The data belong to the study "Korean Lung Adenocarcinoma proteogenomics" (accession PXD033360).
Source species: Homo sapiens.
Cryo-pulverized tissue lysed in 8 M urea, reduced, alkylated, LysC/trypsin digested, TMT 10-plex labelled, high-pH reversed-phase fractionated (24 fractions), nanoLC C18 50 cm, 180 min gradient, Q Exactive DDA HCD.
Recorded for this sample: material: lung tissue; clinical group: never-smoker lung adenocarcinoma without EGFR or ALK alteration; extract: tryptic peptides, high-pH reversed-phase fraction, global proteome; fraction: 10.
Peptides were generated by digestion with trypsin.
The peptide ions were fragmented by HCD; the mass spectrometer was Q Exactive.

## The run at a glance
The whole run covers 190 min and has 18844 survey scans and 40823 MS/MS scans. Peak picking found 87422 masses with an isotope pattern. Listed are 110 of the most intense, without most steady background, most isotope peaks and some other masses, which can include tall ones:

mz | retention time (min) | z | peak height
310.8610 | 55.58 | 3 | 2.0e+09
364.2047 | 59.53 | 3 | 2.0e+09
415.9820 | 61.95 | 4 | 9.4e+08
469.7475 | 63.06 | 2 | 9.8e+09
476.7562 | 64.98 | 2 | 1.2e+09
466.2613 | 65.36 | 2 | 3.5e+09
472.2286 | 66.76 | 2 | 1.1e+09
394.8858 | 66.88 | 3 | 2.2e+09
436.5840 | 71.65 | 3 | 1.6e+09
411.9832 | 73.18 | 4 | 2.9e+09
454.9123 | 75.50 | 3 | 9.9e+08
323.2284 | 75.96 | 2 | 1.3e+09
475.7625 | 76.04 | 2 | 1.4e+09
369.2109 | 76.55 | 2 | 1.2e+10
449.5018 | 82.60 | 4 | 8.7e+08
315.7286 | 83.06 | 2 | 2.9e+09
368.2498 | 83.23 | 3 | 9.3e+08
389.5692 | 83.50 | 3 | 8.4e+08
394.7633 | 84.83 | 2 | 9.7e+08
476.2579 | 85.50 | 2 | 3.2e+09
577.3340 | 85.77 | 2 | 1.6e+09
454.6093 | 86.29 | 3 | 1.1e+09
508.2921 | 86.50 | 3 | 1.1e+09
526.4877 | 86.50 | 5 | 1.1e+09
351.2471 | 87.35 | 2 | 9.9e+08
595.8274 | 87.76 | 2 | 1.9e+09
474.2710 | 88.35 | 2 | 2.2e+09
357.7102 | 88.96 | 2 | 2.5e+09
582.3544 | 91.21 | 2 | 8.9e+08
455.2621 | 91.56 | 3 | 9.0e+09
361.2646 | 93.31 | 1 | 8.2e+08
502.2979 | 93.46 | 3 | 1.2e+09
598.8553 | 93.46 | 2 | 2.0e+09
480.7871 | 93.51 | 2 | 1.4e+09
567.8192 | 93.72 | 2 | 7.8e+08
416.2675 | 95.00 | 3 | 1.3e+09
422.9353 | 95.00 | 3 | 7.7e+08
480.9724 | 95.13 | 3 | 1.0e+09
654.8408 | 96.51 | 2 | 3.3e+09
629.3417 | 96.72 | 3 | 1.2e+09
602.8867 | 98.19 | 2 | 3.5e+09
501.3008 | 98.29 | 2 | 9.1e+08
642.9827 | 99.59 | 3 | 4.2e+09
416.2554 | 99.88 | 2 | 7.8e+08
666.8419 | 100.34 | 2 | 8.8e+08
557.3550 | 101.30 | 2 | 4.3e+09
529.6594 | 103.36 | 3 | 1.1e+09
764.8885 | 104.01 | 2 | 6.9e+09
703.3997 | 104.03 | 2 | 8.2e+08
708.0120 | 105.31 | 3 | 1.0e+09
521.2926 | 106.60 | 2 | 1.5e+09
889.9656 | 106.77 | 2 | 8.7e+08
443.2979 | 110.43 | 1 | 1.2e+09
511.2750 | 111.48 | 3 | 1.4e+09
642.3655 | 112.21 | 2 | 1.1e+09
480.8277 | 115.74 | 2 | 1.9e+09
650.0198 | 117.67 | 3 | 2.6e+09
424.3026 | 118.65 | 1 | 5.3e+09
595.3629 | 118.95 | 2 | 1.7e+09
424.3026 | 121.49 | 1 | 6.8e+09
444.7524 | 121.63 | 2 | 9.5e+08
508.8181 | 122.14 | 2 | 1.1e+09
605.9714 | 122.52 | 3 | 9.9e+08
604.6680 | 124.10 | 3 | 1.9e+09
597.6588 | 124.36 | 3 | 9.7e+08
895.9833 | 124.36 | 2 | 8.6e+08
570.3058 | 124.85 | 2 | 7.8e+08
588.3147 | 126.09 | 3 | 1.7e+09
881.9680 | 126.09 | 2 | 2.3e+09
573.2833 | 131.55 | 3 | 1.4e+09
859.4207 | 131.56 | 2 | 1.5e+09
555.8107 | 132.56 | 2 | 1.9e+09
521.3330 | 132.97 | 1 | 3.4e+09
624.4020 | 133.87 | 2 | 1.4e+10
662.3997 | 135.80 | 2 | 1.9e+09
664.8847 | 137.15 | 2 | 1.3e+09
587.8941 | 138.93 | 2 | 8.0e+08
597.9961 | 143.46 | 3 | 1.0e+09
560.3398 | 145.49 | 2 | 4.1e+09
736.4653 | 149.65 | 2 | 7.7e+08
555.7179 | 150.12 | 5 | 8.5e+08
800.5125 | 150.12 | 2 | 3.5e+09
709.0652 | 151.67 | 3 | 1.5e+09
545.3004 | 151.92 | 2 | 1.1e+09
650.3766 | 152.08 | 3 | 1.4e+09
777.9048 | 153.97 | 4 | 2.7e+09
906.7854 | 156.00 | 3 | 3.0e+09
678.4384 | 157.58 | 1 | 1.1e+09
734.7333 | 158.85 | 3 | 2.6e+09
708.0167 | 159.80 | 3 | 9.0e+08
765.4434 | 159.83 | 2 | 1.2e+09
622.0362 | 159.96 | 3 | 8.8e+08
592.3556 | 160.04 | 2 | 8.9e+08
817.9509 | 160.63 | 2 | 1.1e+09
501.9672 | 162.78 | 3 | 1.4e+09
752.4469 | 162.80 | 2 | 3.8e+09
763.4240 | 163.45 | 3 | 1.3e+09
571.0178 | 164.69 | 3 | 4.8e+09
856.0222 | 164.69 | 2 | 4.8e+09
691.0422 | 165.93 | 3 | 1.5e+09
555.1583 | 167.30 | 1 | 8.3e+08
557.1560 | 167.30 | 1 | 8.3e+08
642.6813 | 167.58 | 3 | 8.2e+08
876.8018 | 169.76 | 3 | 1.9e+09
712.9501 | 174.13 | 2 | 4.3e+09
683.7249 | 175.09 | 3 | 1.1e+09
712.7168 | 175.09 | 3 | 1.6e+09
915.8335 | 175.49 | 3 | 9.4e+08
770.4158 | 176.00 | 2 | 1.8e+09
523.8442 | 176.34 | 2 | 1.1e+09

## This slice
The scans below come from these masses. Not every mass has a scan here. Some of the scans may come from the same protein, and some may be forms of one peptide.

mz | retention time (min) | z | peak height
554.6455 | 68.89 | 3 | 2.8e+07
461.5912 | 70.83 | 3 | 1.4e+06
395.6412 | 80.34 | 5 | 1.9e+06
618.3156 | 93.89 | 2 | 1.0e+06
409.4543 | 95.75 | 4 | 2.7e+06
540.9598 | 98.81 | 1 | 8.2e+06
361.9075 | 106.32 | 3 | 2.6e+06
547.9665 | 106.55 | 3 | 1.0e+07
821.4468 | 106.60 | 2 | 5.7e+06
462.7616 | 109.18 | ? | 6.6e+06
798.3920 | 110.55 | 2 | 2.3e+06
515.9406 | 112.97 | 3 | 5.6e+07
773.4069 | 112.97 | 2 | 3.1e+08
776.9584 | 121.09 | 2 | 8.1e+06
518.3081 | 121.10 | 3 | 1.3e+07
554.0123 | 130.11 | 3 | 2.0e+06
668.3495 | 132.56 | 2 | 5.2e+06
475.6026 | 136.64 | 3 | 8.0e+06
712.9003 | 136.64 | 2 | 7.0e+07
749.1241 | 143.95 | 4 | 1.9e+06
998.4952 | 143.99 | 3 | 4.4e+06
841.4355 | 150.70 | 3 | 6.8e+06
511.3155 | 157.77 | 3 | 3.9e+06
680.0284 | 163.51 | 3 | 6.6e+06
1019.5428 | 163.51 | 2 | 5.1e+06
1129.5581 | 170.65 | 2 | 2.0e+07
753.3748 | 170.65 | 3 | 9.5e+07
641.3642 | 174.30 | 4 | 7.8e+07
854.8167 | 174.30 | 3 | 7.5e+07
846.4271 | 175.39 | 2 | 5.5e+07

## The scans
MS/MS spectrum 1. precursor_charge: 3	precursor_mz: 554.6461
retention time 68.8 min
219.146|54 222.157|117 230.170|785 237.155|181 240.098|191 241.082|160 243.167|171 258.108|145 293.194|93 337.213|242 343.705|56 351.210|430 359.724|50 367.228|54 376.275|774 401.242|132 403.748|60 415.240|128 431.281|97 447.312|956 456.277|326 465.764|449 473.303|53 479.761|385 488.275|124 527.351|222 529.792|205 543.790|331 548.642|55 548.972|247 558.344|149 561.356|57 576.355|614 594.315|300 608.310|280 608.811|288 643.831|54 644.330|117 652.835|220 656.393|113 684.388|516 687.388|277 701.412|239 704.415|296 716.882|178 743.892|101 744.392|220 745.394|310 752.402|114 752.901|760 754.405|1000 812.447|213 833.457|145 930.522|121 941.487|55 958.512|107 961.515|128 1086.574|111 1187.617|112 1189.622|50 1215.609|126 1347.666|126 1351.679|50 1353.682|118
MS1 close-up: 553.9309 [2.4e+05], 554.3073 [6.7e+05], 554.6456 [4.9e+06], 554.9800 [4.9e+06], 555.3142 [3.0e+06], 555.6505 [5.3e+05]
Fragment ions: y2 447.31, tag ion 230.17, y1 376.28, y3 576.36, b4-NH3 684.39, b4 2+ 351.21, b6 2+ 479.76, b7 2+ 543.79, b2-NH3 456.28, y4 704.42, b8 2+ isotope 608.81, b8 2+ 608.31, y4-NH3 687.39, parent-NH3 3+ 548.97, b4 701.41, b5-NH3 812.45, internal-EQ-H2O 240.10, b2 2+ 237.16, y3-H2O 558.34, internal-EQ 258.11, y5 833.46, y6 961.52, b5 2+ 415.24, b8 1215.61, a6 930.52, a8 1187.62, b7 1086.57, b6 958.51, y4-H2O 2+ 343.71, b6-NH3 941.49, parent-H2O 3+ 548.64, b9 2+ 643.83, b2 473.30, y8 1189.62
Rank 1: [+229.1629]-SRVEQEQEAK[+229.1629] - 0.99

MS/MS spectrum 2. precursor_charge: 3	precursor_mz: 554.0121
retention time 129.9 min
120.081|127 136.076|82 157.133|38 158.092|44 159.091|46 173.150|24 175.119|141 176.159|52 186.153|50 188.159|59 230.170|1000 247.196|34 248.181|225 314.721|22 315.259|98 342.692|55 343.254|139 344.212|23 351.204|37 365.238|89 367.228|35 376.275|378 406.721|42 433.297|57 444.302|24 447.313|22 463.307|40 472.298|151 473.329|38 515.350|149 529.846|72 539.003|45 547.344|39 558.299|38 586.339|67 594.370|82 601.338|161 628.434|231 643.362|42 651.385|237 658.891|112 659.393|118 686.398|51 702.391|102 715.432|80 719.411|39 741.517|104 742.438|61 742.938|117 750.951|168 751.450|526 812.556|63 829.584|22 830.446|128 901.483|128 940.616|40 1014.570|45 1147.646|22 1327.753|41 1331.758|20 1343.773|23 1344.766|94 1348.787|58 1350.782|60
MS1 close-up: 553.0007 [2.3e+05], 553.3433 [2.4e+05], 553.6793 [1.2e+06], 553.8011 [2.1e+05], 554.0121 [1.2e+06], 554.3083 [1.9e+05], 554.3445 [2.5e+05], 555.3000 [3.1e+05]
Fragment ions: tag ion 230.17, y1 376.28, y3-NH3 628.43, b3 601.34, b2 472.30, y2-NH3 515.35, b1 343.25, b5 830.45, b6 901.48, y9 2+ isotope 659.39, y9 2+ 658.89, y4-NH3 741.52, b4 702.39, a1 315.26, y8 2+ 594.37, y7 2+ 529.85, y5-NH3 812.56, b7 1014.57, y6-NH3 940.62, a2 444.30, y5 829.58, y3-NH3 2+ 314.72
Rank 1: [+229.1629]-LEETQALLRK[+229.1629] isolated at M+1 - 0.99

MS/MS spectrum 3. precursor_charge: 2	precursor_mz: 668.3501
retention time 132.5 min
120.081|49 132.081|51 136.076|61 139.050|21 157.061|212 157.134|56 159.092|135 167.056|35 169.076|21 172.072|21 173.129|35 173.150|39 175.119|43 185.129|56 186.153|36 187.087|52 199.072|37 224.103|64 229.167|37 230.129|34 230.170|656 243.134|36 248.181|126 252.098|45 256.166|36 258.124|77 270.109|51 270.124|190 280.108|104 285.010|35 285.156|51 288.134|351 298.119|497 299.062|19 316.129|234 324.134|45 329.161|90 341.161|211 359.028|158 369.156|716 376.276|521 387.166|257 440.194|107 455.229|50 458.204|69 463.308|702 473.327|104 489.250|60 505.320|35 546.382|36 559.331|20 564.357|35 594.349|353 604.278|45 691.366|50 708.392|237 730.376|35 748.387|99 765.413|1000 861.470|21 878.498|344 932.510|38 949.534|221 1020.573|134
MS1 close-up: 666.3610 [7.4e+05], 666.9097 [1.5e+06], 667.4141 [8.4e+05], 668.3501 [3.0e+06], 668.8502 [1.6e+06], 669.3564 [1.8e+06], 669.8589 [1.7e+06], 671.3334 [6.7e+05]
Fragment ions: y5 765.41, b3-H2O 369.16, y2 463.31, tag ion 230.17, y1 376.28, b2-H2O 298.12, y3 594.35, a2 288.13, y6 878.50, b3 387.17, y4 708.39, b2 316.13, y7 949.53, W immonium 159.09, y8 1020.57, b4-H2O 440.19, y5-NH3 748.39, internal-WAA 329.16, internal-WA 258.12, b4 458.20, internal-AL 185.13, internal-AL-CO 157.13, internal-LGN 285.16, y4-NH3 691.37, y7-NH3 932.51, internal-AAL 256.17, internal-WA-CO 230.13, y6-NH3 861.47, internal-GN 172.07
Rank 1: EWAALGNMSK[+229.1629] - 0.99

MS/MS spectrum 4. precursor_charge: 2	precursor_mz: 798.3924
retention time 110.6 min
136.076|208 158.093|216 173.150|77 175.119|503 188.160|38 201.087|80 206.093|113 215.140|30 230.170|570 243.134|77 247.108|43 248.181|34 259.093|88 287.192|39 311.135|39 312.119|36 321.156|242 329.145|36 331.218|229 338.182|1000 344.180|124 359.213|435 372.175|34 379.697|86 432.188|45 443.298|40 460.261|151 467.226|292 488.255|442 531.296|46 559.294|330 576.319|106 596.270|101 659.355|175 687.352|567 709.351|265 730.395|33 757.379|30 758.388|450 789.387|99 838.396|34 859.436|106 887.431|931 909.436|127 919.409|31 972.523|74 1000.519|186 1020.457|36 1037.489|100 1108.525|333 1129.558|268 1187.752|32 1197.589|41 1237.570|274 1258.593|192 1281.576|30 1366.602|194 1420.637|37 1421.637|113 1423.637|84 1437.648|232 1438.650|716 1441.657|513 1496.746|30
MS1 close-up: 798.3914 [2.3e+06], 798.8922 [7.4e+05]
Fragment ions: y2 338.18, b6 887.43, tag ion 230.17, b4 687.35, y1 175.12, b5 758.39, b2 488.26, b1 359.21, y9 1108.53, b3 559.29, y3 467.23, y10 1237.57, b8 1129.56, y5 709.35, y2-NH3 321.16, a1 331.22, y1-NH3 158.09, Y immonium 136.08, b9 1258.59, b7 1000.52, a4 659.36, a2 460.26, y7 909.44, a6 859.44, y4 596.27, y8 1037.49, parent-H2O 2+ 789.39, internal-EQ[+0.9840] 259.09, internal-EA 201.09, internal-EI 243.13, a7 972.52, a3 531.30, internal-EAQ-H2O 311.14, y8-NH3 1020.46, internal-EAQ 329.15, y6 838.40, internal-EIE 372.18, a5 730.40, internal-EI-CO 215.14
Rank 1: [+229.1629]-EEAQAEIEQ[+0.9840]YR - 0.99

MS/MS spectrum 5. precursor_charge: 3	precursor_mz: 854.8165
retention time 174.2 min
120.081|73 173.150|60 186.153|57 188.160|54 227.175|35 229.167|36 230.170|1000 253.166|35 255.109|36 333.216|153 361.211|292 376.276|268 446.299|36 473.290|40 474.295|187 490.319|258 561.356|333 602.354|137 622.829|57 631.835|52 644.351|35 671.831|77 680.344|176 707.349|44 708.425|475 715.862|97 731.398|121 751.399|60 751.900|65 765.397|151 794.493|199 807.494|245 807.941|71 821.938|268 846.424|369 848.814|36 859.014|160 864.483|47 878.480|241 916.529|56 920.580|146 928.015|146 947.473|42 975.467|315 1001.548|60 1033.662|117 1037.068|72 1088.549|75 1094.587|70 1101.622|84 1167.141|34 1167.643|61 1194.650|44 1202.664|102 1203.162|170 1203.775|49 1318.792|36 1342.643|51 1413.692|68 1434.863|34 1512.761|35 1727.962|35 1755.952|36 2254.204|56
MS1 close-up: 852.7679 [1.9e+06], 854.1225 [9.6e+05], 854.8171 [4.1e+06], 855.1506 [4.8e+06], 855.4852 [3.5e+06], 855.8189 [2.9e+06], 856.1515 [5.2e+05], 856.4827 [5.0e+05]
Fragment ions: tag ion 230.17, y4 708.43, b5 846.42, y3 561.36, b6 975.47, b1 361.21, b12 2+ 821.94, y1 376.28, y2 490.32, y5 807.49, b13 2+ 878.48, y12 2+ 794.49, b2 474.30, b9 2+ 680.34, y13 2+ 859.01, a1 333.22, b11 2+ 765.40, b14 2+ 928.02, y6 920.58, b3 602.35, b4 731.40, y7 1033.66, b10 2+ 715.86, y17 2+ 1101.62, b9-NH3 2+ 671.83, b7 1088.55, F immonium 120.08, b16 2+ 1037.07, b10-NH3 1413.69, b15 2+ 1001.55, b8 2+ 622.83, y14 2+ 916.53, b9-NH3 1342.64, y9 1203.78, b10-NH3 2+ 707.35, a6 947.47, y2-NH3 473.29, y10 1318.79, a2 446.30, b13 1755.95, parent-H2O 3+ 848.81, b11-NH3 1512.76, internal-LL 227.18, a13 1727.96
Rank 1: [+229.1629]-MLQEDELRDAVLLVFANK[+229.1629] - 0.99

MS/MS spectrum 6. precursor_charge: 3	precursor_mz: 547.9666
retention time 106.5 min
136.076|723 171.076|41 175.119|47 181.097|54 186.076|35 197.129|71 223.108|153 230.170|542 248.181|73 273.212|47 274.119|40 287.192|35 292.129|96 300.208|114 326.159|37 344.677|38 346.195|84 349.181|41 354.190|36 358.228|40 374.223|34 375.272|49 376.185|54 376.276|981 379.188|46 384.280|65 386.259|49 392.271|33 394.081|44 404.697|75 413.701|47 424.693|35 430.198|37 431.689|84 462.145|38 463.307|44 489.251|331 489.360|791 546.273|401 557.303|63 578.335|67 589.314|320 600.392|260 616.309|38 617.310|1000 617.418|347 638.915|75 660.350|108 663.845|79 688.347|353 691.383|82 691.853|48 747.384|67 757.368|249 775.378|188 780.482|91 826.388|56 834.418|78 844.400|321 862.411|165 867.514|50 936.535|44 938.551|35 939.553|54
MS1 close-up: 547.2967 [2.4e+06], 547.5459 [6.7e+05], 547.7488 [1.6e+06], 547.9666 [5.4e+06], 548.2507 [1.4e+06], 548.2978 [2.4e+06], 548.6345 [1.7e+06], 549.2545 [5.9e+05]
Fragment ions: b5 617.31, y1 376.28, y2 489.36, Y immonium 136.08, tag ion 230.17, b4 546.27, b6 688.35, y3 617.42, b3 489.25, b8-H2O 844.40, a5 589.31, y3-NH3 600.39, b7-H2O 757.37, b7 775.38, b8 862.41, a6 660.35, internal-YQ 292.13, y4 780.48, a8 834.42, a7 747.38, y5 867.51, y6-H2O 936.54, b1 287.19, b2 374.22
Rank 1: [+229.1629]-GSDGAASSYQLK[+229.1629] - 0.99

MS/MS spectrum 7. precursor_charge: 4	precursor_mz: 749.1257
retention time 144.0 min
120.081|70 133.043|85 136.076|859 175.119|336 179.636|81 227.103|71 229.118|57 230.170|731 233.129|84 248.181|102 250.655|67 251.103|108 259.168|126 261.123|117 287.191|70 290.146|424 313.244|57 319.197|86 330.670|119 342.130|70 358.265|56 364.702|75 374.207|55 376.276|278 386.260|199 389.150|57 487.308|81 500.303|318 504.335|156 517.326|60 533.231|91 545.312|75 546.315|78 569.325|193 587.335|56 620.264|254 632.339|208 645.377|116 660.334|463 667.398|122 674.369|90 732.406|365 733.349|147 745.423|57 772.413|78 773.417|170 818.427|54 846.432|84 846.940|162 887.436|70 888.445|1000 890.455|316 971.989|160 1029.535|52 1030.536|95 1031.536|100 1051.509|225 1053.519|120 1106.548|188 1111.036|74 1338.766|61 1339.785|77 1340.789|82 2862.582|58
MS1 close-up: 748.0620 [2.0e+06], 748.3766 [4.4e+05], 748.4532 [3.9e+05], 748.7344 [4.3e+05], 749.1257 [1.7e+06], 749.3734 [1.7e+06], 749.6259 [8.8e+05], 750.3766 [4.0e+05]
Fragment ions: b6 888.45, Y immonium 136.08, tag ion 230.17, b4 660.33, y2 290.15, y11 2+ 732.41, y1 175.12, b3 500.30, y15 2+ 890.46, y6 620.26, b7 1051.51, a4 632.34, b2 386.26, y10 1106.55, b5 773.42, y14 2+ 846.94, y16 2+ 971.99, y7 733.35, y17 2+ 1053.52, internal-PY 261.12, internal-YS 251.10, y5 533.23, C(cam) immonium 133.04, internal-PY-CO 233.13, y8 846.43, y18 2+ 1111.04, b1 287.19, internal-C[+57.0215]ID 389.15, a5 745.42, internal-ID 229.12, a2 358.27, internal-GGDK[+229.1629] 587.34, internal-PYL 374.21, y13 2+ 818.43
Rank 1: [+229.1629]-GVNC[+57.0215]IDYYSGGDK[+229.1629]PYLISGADDR - 0.99

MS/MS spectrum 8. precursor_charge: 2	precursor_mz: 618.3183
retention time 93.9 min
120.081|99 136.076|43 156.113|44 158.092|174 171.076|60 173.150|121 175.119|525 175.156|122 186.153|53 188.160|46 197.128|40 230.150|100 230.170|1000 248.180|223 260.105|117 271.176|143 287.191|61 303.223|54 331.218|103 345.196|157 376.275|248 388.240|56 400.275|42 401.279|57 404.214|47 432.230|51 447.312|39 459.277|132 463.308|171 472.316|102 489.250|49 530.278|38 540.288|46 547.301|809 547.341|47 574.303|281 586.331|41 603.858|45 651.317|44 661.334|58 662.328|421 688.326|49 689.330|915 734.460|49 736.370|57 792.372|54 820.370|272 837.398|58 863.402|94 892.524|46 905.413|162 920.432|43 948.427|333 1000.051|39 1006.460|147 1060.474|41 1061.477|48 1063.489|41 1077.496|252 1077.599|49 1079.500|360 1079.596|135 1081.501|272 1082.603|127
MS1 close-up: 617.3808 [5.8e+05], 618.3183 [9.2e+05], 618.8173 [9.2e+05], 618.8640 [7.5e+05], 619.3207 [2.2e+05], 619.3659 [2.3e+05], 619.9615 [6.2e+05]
Fragment ions: tag ion 230.17, b5 689.33, y4 547.30, y1 175.12, y5 662.33, b7 948.43, b4 574.30, b6 820.37, y1-NH3 158.09, y8 905.41, y2-NH3 271.18, b3 459.28, internal-MQ 260.11, b1 331.22, a5 661.33, b2 388.24, a6 792.37, a1 303.22, a7 920.43, y4-NH3 530.28
Rank 1: [+229.1629]-TGADDMQIR - 0.99

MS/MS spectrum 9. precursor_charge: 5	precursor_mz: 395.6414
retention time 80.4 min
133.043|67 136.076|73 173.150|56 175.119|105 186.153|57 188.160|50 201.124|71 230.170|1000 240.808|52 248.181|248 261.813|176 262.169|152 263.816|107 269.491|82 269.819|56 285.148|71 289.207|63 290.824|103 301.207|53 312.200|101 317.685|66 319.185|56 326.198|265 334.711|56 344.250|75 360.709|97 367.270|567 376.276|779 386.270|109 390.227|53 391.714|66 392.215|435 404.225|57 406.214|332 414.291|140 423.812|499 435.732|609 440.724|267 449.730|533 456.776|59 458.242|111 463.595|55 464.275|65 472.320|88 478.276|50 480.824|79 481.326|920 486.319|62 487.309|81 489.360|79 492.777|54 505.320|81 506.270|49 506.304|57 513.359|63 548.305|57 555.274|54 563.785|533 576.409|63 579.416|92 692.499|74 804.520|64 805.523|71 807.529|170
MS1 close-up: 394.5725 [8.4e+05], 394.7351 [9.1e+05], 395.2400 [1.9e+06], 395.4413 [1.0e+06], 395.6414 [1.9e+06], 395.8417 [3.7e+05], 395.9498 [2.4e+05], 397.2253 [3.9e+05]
Fragment ions: tag ion 230.17, y4 2+ 481.33, y1 376.28, y2 2+ 367.27, b7 2+ 563.79, b5 2+ 449.73, y3 2+ 423.81, b4 2+ 406.21, b5-H2O 2+ 440.72, b3 2+ 326.20, b2 2+ 262.17, b1 386.27, y4-H2O 2+ 472.32, b2-H2O 505.32, internal-SI 201.12, C(cam) immonium 133.04, b3-NH3 2+ 317.69, b2-NH3 506.30, b7-NH3 2+ 555.27, b6 2+ 506.27
Rank 1: [+229.1629]-RHQC[+57.0215]SIDLK[+229.1629]K[+229.1629] isolated at M+2 - 0.99

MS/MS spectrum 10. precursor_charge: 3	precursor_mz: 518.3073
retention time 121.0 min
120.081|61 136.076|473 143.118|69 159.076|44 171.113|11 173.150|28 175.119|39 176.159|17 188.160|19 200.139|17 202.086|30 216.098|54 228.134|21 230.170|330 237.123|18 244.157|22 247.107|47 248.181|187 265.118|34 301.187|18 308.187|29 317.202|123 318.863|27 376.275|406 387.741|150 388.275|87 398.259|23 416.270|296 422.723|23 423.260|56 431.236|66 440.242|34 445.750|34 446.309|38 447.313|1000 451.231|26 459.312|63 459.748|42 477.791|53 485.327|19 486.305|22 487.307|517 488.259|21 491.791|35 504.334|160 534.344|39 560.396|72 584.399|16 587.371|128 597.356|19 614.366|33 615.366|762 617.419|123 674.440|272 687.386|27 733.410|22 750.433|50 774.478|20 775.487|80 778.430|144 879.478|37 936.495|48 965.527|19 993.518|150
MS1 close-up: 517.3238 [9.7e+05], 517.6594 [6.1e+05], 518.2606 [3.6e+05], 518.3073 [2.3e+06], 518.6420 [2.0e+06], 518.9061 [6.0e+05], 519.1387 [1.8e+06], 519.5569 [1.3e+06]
Fragment ions: y2 447.31, b4 615.37, b3 487.31, Y immonium 136.08, y1 376.28, tag ion 230.17, b2 416.27, y5 674.44, b8 993.52, b5 778.43, a4 587.37, b1 317.20, y4 617.42, a2 388.28, y6 775.49, y3 560.40, internal-VA-CO 143.12, a3 459.31, internal-TGG 216.10, a5 750.43, b7 936.50, internal-YT-H2O 247.11, internal-TG 159.08, b6 879.48, internal-YT 265.12, b2-H2O 398.26, internal-GGI 228.13, b4-H2O 597.36, a8 965.53, internal-YT-CO 237.12, internal-VA 171.11
Rank 1: [+229.1629]-SVAQYTGGIAK[+229.1629] - 0.99

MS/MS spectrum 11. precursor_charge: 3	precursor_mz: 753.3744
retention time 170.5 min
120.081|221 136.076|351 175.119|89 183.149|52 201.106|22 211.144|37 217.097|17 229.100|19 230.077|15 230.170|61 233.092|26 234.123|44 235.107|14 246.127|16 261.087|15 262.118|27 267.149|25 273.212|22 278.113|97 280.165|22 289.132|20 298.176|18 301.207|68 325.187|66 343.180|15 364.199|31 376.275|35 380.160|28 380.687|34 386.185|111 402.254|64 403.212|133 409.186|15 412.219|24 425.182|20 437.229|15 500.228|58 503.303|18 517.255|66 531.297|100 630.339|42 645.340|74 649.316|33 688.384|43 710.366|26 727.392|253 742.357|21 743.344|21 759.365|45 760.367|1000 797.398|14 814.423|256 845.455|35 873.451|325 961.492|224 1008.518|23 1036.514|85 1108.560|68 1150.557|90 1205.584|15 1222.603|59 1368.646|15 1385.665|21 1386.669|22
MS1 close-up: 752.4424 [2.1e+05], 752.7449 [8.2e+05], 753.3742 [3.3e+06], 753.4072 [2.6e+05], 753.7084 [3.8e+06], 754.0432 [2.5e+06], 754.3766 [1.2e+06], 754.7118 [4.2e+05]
Fragment ions: b5 760.37, Y immonium 136.08, b6 873.45, y7 814.42, y6 727.39, y8 961.49, F immonium 120.08, y3 403.21, y3-NH3 386.19, b3 531.30, internal-YN 278.11, b8 1150.56, y1 175.12, b7 1036.51, b4 645.34, y9 1108.56, b1 301.21, internal-PLN 325.19, y4 517.26, b2 402.25, tag ion 230.17, y10 1222.60, y4-NH3 500.23, internal-PL-CO 183.15, internal-NF-CO 234.12, y5 630.34, internal-PL 211.14, a6 845.46, y6 2+ 364.20, internal-NF 262.12, y6-NH3 710.37, internal-SPLN 412.22, a7 1008.52, internal-PM-CO 201.11, internal-SPL-H2O 280.17, a1 273.21, y11 isotope 1386.67, y11 1385.67, b5-NH3 743.34, b5-H2O 742.36, y2-NH3 289.13, internal-YNF 425.18, internal-PM 229.10, internal-SPL 298.18, a3 503.30, internal-FS-H2O 217.10, y10-NH3 1205.58, internal-ND 230.08, y11-NH3 1368.65, internal-NFF 409.19, internal-FS 235.11, y7-NH3 797.40
Rank 1: [+229.1629]-ATENDIYNFFSPLNPMR - 0.99

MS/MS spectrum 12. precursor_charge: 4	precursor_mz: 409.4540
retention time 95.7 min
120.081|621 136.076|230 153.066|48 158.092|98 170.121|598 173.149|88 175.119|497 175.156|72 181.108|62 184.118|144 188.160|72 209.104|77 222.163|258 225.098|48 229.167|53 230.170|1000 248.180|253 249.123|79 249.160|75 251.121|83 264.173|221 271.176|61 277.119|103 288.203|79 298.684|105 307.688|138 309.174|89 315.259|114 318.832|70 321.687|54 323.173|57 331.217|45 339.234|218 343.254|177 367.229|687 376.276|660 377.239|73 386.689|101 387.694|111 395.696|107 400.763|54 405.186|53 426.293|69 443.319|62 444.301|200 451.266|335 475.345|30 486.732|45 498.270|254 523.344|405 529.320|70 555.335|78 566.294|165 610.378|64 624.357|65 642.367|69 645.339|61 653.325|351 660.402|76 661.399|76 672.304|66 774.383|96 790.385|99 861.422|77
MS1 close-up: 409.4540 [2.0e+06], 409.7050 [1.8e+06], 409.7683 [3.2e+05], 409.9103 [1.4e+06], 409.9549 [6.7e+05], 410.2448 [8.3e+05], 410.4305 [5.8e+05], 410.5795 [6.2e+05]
Fragment ions: tag ion 230.17, b1 367.23, F immonium 120.08, y1 175.12, y5 653.33, y3 451.27, b2 498.27, Y immonium 136.08, a1 339.23, y4 566.29, b1 2+ 184.12, b4 2+ 387.69, y6 2+ 395.70, internal-FE 277.12, y6-H2O 2+ 386.69, y6 790.39, y1-NH3 158.09, b4 774.38, internal-FE-CO 249.12, y2 288.20, internal-AH 209.10, y7 861.42, internal-AH-CO 181.11, y2-NH3 271.18, b3 645.34, b3 2+ 323.17, internal-HS 225.10, y8-H2O 2+ 486.73
Rank 1: [+229.1629]-HMFEAHSDYIR - 0.99

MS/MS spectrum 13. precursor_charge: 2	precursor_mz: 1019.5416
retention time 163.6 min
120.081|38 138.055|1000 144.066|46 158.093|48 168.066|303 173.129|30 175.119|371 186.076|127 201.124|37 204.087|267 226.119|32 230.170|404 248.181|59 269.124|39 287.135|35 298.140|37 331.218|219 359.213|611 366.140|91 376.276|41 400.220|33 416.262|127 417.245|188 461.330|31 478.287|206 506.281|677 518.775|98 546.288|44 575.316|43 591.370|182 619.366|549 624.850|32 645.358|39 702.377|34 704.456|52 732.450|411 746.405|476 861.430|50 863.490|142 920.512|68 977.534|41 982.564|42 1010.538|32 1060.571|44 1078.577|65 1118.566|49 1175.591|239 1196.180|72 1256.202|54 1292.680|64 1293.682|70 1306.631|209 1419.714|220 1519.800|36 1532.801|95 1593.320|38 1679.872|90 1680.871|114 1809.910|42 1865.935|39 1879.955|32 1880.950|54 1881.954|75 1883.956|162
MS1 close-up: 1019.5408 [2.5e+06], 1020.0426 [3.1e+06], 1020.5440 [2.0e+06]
Fragment ions: b2 506.28, b1 359.21, b3 619.37, y6 746.41, b4 732.45, tag ion 230.17, y1 175.12, y11 1175.59, y13 1419.71, a1 331.22, y12 1306.63, a2 478.29, y3 417.25, a3 591.37, b5 863.49, y15 isotope 1680.87, y14 1532.80, y15 1679.87, b10 isotope 1293.68, b6 920.51, b8 1078.58, b10 1292.68, a4 704.46, y7 861.43, y10 1118.57, y1-NH3 158.09, y4 546.29, b8-H2O 1060.57, b7 977.53, y5 645.36, F immonium 120.08, internal-TV 201.12, y2-NH3 287.14, y3-NH3 400.22, parent-H2O 2+ 1010.54, internal-TV-CO 173.13
Rank 1: [+229.1629]-EFILMGGTVDTVELER - 0.99

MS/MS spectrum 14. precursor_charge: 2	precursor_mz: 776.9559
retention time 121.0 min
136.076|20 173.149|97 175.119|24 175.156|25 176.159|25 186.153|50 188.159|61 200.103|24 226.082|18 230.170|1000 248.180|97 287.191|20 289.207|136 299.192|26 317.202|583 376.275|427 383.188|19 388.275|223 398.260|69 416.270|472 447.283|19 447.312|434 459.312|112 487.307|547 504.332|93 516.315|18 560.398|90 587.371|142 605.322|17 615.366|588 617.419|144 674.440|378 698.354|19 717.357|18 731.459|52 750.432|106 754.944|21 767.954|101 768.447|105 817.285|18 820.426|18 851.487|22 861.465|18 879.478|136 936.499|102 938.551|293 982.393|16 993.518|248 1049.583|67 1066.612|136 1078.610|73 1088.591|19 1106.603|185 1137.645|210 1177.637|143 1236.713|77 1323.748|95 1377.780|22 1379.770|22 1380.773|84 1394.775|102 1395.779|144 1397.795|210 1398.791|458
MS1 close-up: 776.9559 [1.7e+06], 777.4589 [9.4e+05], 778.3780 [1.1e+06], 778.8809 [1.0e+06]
The same neutral mass as scan 10, at another charge and at about the same time. The peaks in common include scan 10's b6, b7, b8, y1, y2, y3, y4 and y5.
Fragment ions: tag ion 230.17, b4 615.37, b1 317.20, b3 487.31, b2 416.27, y2 447.31, y1 376.28, y5 674.44, y7 938.55, b8 993.52, a2 388.28, y9 1137.65, b9 1106.60, y4 617.42, b10 1177.64, a4 587.37, a1 289.21, b6 879.48, y8 1066.61, a3 459.31, parent-NH3 2+ 768.45, b7 936.50, parent-H2O 2+ 767.95, y3 560.40, y10 1236.71, a9 1078.61, b2-H2O 398.26, y8-NH3 1049.58, internal-AQ 200.10, a6 851.49, Y immonium 136.08, b9-H2O 1088.59, b6-H2O 861.47
Rank 1: [+229.1629]-SVAQYTGGIAK[+229.1629] - 0.99

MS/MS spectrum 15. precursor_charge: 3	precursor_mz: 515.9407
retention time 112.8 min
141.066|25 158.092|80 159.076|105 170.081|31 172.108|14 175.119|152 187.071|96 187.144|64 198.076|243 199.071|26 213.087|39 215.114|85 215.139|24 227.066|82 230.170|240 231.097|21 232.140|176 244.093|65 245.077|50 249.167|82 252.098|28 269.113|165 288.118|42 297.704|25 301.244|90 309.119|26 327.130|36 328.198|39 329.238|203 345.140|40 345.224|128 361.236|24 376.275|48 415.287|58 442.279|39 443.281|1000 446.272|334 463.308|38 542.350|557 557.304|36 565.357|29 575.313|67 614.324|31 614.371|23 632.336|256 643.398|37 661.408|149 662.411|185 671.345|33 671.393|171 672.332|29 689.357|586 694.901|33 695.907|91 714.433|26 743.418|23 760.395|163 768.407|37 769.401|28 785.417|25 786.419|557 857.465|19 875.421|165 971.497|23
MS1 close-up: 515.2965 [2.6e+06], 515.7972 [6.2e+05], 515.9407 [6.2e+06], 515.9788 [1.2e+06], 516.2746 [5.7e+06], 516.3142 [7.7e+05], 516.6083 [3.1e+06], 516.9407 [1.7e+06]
Fragment ions: b2 443.28, y7 689.36, b3 542.35, b5 786.42, y4 446.27, y6 632.34, tag ion 230.17, b1 329.24, y2 232.14, b4 671.39, y9 875.42, y8 760.40, y1 175.12, y3 345.22, internal-DA-CO 159.08, internal-DA 187.07, a1 301.24, y2-NH3 215.11, internal-ED-H2O 227.07, y1-NH3 158.09, y5 575.31, internal-DAG 244.09, internal-TL-CO 187.14, a2 415.29, internal-ED 245.08, internal-GET 288.12, internal-GGET 345.14, internal-ET-H2O 213.09, y3-NH3 328.20, a4 643.40, b5-H2O 768.41, y5-H2O 557.30, y7-H2O 671.35, y6-H2O 614.32, y7-NH3 672.33, internal-TL 215.14, b8 971.50, internal-ET 231.10
Rank 1: [+229.1629]-VNVEDAGGETLGR - 0.99

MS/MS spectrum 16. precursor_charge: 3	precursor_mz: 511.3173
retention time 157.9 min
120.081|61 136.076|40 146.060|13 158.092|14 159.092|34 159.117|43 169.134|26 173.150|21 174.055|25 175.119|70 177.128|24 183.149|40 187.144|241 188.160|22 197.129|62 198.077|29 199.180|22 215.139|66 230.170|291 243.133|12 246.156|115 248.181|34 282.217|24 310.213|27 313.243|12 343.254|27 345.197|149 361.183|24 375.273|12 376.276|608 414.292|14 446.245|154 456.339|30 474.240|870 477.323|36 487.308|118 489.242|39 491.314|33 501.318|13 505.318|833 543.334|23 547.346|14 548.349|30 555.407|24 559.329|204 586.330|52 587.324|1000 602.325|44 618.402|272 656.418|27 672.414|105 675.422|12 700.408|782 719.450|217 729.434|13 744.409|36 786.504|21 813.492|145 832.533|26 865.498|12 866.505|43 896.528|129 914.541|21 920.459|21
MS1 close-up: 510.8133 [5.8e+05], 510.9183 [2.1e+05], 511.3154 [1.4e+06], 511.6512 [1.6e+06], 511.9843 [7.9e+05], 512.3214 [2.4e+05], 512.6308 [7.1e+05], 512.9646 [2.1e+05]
Fragment ions: b3 587.32, b2 474.24, y2 505.32, b4 700.41, y1 376.28, tag ion 230.17, y3 618.40, internal-LT-CO 187.14, y4 719.45, a3 559.33, a2 446.25, b1 345.20, b5 813.49, b6-H2O 896.53, y2-H2O 487.31, a4 672.41, internal-LT 215.14, internal-LT-H2O 197.13, y5 832.53, b6 914.54, internal-EI 243.13
Rank 1: [+229.1629]-DEILLTLEK[+229.1629] - 0.99

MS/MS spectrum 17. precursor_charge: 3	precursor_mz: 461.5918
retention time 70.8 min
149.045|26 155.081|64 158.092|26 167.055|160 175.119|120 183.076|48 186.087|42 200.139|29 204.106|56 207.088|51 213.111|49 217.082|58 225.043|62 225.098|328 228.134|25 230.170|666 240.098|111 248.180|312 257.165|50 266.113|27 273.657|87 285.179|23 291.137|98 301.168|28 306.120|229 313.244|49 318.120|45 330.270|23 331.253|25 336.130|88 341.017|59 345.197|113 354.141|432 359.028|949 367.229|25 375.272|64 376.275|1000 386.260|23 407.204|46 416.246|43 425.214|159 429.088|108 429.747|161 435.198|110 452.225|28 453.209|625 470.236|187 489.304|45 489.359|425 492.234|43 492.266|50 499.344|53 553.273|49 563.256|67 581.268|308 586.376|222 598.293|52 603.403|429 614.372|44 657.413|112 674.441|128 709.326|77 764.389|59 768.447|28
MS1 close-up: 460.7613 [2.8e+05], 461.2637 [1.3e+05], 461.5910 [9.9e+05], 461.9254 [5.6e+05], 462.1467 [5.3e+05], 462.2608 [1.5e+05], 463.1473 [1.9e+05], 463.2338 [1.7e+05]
Fragment ions: y1 376.28, tag ion 230.17, b4 453.21, b3 354.14, y3 603.40, y2 489.36, b2 225.10, b5 581.27, y3-NH3 586.38, a4 425.21, y4 674.44, y4-NH3 657.41, b4-H2O 435.20, b5 2+ 291.14, b3-H2O 336.13, b6 709.33, b5-H2O 563.26, internal-SE 217.08, b2-H2O 207.09, a5 553.27, internal-AN 186.09, internal-VQ-CO 200.14, internal-AN-CO 158.09, internal-VQ 228.13
Rank 1: HSEVQQANLK[+229.1629] - 0.99

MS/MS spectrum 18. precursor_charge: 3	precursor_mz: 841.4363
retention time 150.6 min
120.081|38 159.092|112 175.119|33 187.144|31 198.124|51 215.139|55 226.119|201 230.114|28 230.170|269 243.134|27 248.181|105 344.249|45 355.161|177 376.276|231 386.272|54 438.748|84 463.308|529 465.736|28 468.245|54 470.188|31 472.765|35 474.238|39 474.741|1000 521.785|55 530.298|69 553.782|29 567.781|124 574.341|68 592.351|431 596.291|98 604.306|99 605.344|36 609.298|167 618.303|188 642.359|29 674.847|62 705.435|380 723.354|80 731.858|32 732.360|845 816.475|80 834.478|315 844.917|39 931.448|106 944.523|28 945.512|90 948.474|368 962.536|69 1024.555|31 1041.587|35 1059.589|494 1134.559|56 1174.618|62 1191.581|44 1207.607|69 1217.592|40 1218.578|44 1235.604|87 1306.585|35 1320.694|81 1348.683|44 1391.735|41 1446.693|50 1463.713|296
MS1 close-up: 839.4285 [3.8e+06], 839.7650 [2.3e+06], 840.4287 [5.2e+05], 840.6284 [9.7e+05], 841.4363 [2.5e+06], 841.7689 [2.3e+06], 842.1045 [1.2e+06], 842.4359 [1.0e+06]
Fragment ions: b6 2+ 474.74, b10 2+ 732.36, y2 463.31, y7 1059.59, y3 592.35, y4 705.44, b6 948.47, y5 834.48, b10 1463.71, tag ion 230.17, y1 376.28, internal-PQ 226.12, b8 2+ 618.30, internal-PQE 355.16, b8-H2O 2+ 609.30, b7 2+ 567.78, W immonium 159.09, b6-NH3 931.45, y6-NH3 945.51, b8 1235.60, a9 1320.69, b10-H2O 2+ 723.35, y5-H2O 816.48, y6 962.54, a8 1207.61, y7 2+ 530.30, y3-H2O 574.34, y8 1174.62, b9 2+ 674.85, b7 1134.56, y7-NH3 2+ 521.79, internal-TL 215.14, internal-PQEL 468.25, b1 386.27, internal-PQ-CO 198.12, b10-NH3 1446.69, b9 1348.68, b8-NH3 1218.58, b8-H2O 1217.59, b12 2+ 844.92, y7-H2O 1041.59, y6-H2O 2+ 472.77, internal-DPQE 470.19, internal-TL-CO 187.14, b3-NH3 642.36, y6-H2O 944.52, b6-H2O 2+ 465.74, internal-EL 243.13
Rank 1: [+229.1629]-RWSSSDWTLDPQELESK[+229.1629] - 0.99

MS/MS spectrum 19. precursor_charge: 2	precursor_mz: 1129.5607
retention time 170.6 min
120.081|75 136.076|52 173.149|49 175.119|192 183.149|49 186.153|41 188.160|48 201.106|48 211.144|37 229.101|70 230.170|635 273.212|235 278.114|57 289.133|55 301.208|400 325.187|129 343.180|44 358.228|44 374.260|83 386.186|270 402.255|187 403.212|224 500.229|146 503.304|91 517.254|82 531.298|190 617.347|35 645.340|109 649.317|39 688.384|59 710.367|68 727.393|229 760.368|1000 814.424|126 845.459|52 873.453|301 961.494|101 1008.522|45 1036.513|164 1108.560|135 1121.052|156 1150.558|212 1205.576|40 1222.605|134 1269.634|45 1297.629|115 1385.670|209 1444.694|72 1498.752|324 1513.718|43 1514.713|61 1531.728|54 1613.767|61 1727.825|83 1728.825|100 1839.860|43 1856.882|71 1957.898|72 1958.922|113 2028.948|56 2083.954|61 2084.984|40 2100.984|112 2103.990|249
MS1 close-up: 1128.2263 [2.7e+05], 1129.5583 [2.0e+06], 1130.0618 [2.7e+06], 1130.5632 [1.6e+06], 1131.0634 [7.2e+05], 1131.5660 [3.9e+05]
Same neutral mass as scan 11, in a different charge state and at about the same time. Recurring here: scan 11's y3, y4, y6, y7, y8, y9, y10 and y11.
Fragment ions: b5 760.37, tag ion 230.17, b1 301.21, y12 1498.75, b6 873.45, y3-NH3 386.19, a1 273.21, y6 727.39, y3 403.21, b8 1150.56, y11 1385.67, y1 175.12, b3 531.30, b2 402.26, b7 1036.51, parent-NH3 2+ 1121.05, y4-NH3 500.23, y9 1108.56, y10 1222.61, internal-PLN 325.19, y7 814.42, b9 1297.63, b4 645.34, y8 961.49, y14 isotope 1728.83, a3 503.30, y14 1727.83, a2 374.26, y4 517.25, F immonium 120.08, b10 1444.69, y16 1957.90, internal-PM 229.10, y6-NH3 710.37, b11-NH3 1514.71, y13 1613.77, internal-YN 278.11, y2-NH3 289.13, b11 1531.73, a6 845.46, Y immonium 136.08, internal-PL-CO 183.15, internal-PM-CO 201.11, a7 1008.52, a9 1269.63, b11-H2O 1513.72, y10-NH3 1205.58, internal-PL 211.14, a4 617.35
Rank 1: [+229.1629]-ATENDIYNFFSPLNPMR - 0.99

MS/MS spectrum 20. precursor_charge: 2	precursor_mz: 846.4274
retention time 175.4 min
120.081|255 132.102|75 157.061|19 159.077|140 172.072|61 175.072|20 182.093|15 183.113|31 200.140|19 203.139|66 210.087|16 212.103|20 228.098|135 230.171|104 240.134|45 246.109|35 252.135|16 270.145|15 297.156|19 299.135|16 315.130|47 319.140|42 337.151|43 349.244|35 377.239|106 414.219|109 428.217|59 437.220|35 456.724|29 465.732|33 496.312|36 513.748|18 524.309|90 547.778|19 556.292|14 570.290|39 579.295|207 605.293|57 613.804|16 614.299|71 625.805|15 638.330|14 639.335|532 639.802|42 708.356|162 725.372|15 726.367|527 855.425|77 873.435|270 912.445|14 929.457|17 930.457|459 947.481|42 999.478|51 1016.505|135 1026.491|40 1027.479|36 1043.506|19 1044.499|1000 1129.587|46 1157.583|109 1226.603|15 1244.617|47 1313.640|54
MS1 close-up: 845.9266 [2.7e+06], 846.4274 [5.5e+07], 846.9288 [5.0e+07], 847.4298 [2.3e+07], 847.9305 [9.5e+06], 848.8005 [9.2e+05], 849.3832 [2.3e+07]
Fragment ions: b7 1044.50, b3 639.34, b4 726.37, b6 930.46, b5 873.44, F immonium 120.08, b4-H2O 708.36, internal-SA 159.08, a7 1016.51, internal-SSA-H2O 228.10, b8 1157.58, b1 377.24, tag ion 230.17, b2 524.31, b5-H2O 855.43, y1 132.10, y2 203.14, internal-GN 172.07, b10-H2O 1313.64, b9 1244.62, a8 1129.59, internal-FGN 319.14, b7-H2O 1026.49, a2 496.31, b7-NH3 1027.48, internal-SSA 246.11, a1 349.24, internal-SS 175.07, internal-SS-H2O 157.06, b9-H2O 1226.60, b6-H2O 912.45
Rank 1: [+229.1629]-FFDSFGNLSSASAI - 0.99

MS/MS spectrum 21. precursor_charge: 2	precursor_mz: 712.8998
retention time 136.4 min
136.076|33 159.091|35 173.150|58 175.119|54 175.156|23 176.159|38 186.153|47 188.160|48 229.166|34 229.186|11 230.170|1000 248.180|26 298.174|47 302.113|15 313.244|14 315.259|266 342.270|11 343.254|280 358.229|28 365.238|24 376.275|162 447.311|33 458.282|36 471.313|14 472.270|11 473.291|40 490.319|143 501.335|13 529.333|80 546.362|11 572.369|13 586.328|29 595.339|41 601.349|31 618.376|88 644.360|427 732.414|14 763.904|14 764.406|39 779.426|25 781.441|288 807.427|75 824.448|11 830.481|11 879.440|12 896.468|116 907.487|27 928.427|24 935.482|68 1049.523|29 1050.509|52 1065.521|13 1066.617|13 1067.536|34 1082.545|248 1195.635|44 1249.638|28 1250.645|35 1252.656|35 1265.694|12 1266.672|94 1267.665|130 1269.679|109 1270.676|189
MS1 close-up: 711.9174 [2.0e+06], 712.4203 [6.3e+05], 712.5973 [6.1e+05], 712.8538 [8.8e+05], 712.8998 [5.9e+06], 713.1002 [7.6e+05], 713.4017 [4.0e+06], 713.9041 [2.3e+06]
Fragment ions: tag ion 230.17, b3 644.36, y4 781.44, b1 343.25, a1 315.26, y6 1082.55, y1 376.28, y2 490.32, y5 896.47, y3 618.38, b2 529.33, b4 807.43, b5 935.48, y2-NH3 473.29, y4-NH3 764.41, W immonium 159.09, Y immonium 136.08, y3-NH3 601.35, b6 1049.52, a5 907.49, a4 779.43, internal-WD 302.11, a2 501.34, y6-NH3 1065.52, y5-NH3 879.44
Rank 1: [+229.1629]-IWDYQNK[+229.1629] - 0.99

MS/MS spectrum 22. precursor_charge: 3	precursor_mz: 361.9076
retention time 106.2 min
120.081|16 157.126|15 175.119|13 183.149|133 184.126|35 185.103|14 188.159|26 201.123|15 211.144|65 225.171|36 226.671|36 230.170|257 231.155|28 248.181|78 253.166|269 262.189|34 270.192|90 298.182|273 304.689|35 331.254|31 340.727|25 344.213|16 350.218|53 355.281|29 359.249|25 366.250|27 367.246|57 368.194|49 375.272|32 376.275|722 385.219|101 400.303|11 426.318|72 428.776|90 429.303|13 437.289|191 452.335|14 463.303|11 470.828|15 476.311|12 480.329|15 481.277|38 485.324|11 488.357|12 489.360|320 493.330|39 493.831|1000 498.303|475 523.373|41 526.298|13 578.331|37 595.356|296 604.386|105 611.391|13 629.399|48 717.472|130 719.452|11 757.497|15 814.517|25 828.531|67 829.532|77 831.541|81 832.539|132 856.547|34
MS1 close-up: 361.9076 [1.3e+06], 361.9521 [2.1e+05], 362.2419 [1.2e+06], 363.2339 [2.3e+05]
Fragment ions: y6 2+ 493.83, y1 376.28, internal-LRLD 498.30, y2 489.36, b5 595.36, b5 2+ 298.18, tag ion 230.17, y5 2+ 437.29, a2 183.15, y4 717.47, y3 604.39, internal-RLD 385.22, internal-LR 270.19, y5-NH3 2+ 428.78, b2 211.14, b3 367.25, b3-NH3 350.22, b5-NH3 578.33, b3 2+ 184.13, y5-NH3 856.55, y1-NH3 359.25, b4 480.33, a4 452.34, b3-H2O 2+ 175.12, b4-NH3 463.30
Rank 1: PLRLDIK[+229.1629] - 0.99

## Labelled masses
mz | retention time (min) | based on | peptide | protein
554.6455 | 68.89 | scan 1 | [+229.1629]-SRVEQEQEAK[+229.1629] | RANBP3
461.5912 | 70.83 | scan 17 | HSEVQQANLK[+229.1629] | COPB2
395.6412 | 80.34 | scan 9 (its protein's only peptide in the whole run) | [+229.1629]-RHQC[+57.0215]SIDLK[+229.1629]K[+229.1629] isolated at M+2 | DDI2 (or a close relative) (rests on one peptide)
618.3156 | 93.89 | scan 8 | [+229.1629]-TGADDMQIR | COPB2
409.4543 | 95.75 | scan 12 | [+229.1629]-HMFEAHSDYIR | COPB2
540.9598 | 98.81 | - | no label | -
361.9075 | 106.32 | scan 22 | PLRLDIK[+229.1629] | COPB2
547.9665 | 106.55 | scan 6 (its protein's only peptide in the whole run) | [+229.1629]-GSDGAASSYQLK[+229.1629] | DCTN1 (rests on one peptide)
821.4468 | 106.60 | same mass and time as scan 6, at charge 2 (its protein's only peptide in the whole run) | [+229.1629]-GSDGAASSYQLK[+229.1629] | DCTN1 (rests on one peptide)
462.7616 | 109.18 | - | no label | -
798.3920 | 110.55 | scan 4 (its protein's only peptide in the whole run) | [+229.1629]-EEAQAEIEQ[+0.9840]YR | ATP6V1G1 (rests on one peptide)
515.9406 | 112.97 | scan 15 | [+229.1629]-VNVEDAGGETLGR | HBG2 (or a close relative)
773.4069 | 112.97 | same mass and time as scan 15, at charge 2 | [+229.1629]-VNVEDAGGETLGR | HBG2 (or a close relative)
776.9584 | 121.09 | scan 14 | [+229.1629]-SVAQYTGGIAK[+229.1629] | PMPCA
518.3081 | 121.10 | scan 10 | [+229.1629]-SVAQYTGGIAK[+229.1629] | PMPCA
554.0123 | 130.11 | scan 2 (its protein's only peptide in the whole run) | [+229.1629]-LEETQALLRK[+229.1629] isolated at M+1 | DCTN1 (rests on one peptide)
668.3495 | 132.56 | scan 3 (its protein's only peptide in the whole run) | EWAALGNMSK[+229.1629] | ACBD3 (rests on one peptide)
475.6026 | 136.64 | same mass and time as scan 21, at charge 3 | [+229.1629]-IWDYQNK[+229.1629] | COPB2
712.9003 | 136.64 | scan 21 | [+229.1629]-IWDYQNK[+229.1629] | COPB2
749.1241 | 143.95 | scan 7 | [+229.1629]-GVNC[+57.0215]IDYYSGGDK[+229.1629]PYLISGADDR | COPB2
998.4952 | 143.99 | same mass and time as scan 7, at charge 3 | [+229.1629]-GVNC[+57.0215]IDYYSGGDK[+229.1629]PYLISGADDR | COPB2
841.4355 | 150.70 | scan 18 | [+229.1629]-RWSSSDWTLDPQELESK[+229.1629] | KYAT3
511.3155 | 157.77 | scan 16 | [+229.1629]-DEILLTLEK[+229.1629] | PMPCA
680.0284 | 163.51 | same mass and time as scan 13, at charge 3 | [+229.1629]-EFILMGGTVDTVELER | PMPCA
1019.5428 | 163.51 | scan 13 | [+229.1629]-EFILMGGTVDTVELER | PMPCA
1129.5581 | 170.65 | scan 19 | [+229.1629]-ATENDIYNFFSPLNPMR | HNRNPH2
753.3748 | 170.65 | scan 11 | [+229.1629]-ATENDIYNFFSPLNPMR | HNRNPH2
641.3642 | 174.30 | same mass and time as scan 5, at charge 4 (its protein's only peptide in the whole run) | [+229.1629]-MLQEDELRDAVLLVFANK[+229.1629] | ARF5 (rests on one peptide)
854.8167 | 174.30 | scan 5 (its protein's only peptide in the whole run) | [+229.1629]-MLQEDELRDAVLLVFANK[+229.1629] | ARF5 (rests on one peptide)
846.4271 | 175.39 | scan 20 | [+229.1629]-FFDSFGNLSSASAI | HBG2 (or a close relative)

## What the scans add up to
- Scans 2 and 6: 2 peptides of Dynactin subunit 1 (DCTN1, Q14203). These scans cover residues 350-361 and 998-1007 of its 1278 residues.
- Scans 7, 8, 12, 17, 21 and 22: 6 peptides of Coatomer subunit beta' (COPB2, P35606). These scans cover residues 2-8, 74-82, 93-103, 187-209, 213-219 and 319-328 of its 906 residues.
- Scans 10, 13, 14 and 16: 3 peptides of Mitochondrial-processing peptidase subunit alpha (PMPCA, Q10713). These scans cover residues 127-135, 289-299 and 411-426 of its 525 residues.
- Scans 15 and 20: 2 peptides of Hemoglobin subunit gamma-2 (HBG2, P69892). These scans cover residues 19-31 and 42-55 of its 147 residues. Each could also come from a close relative.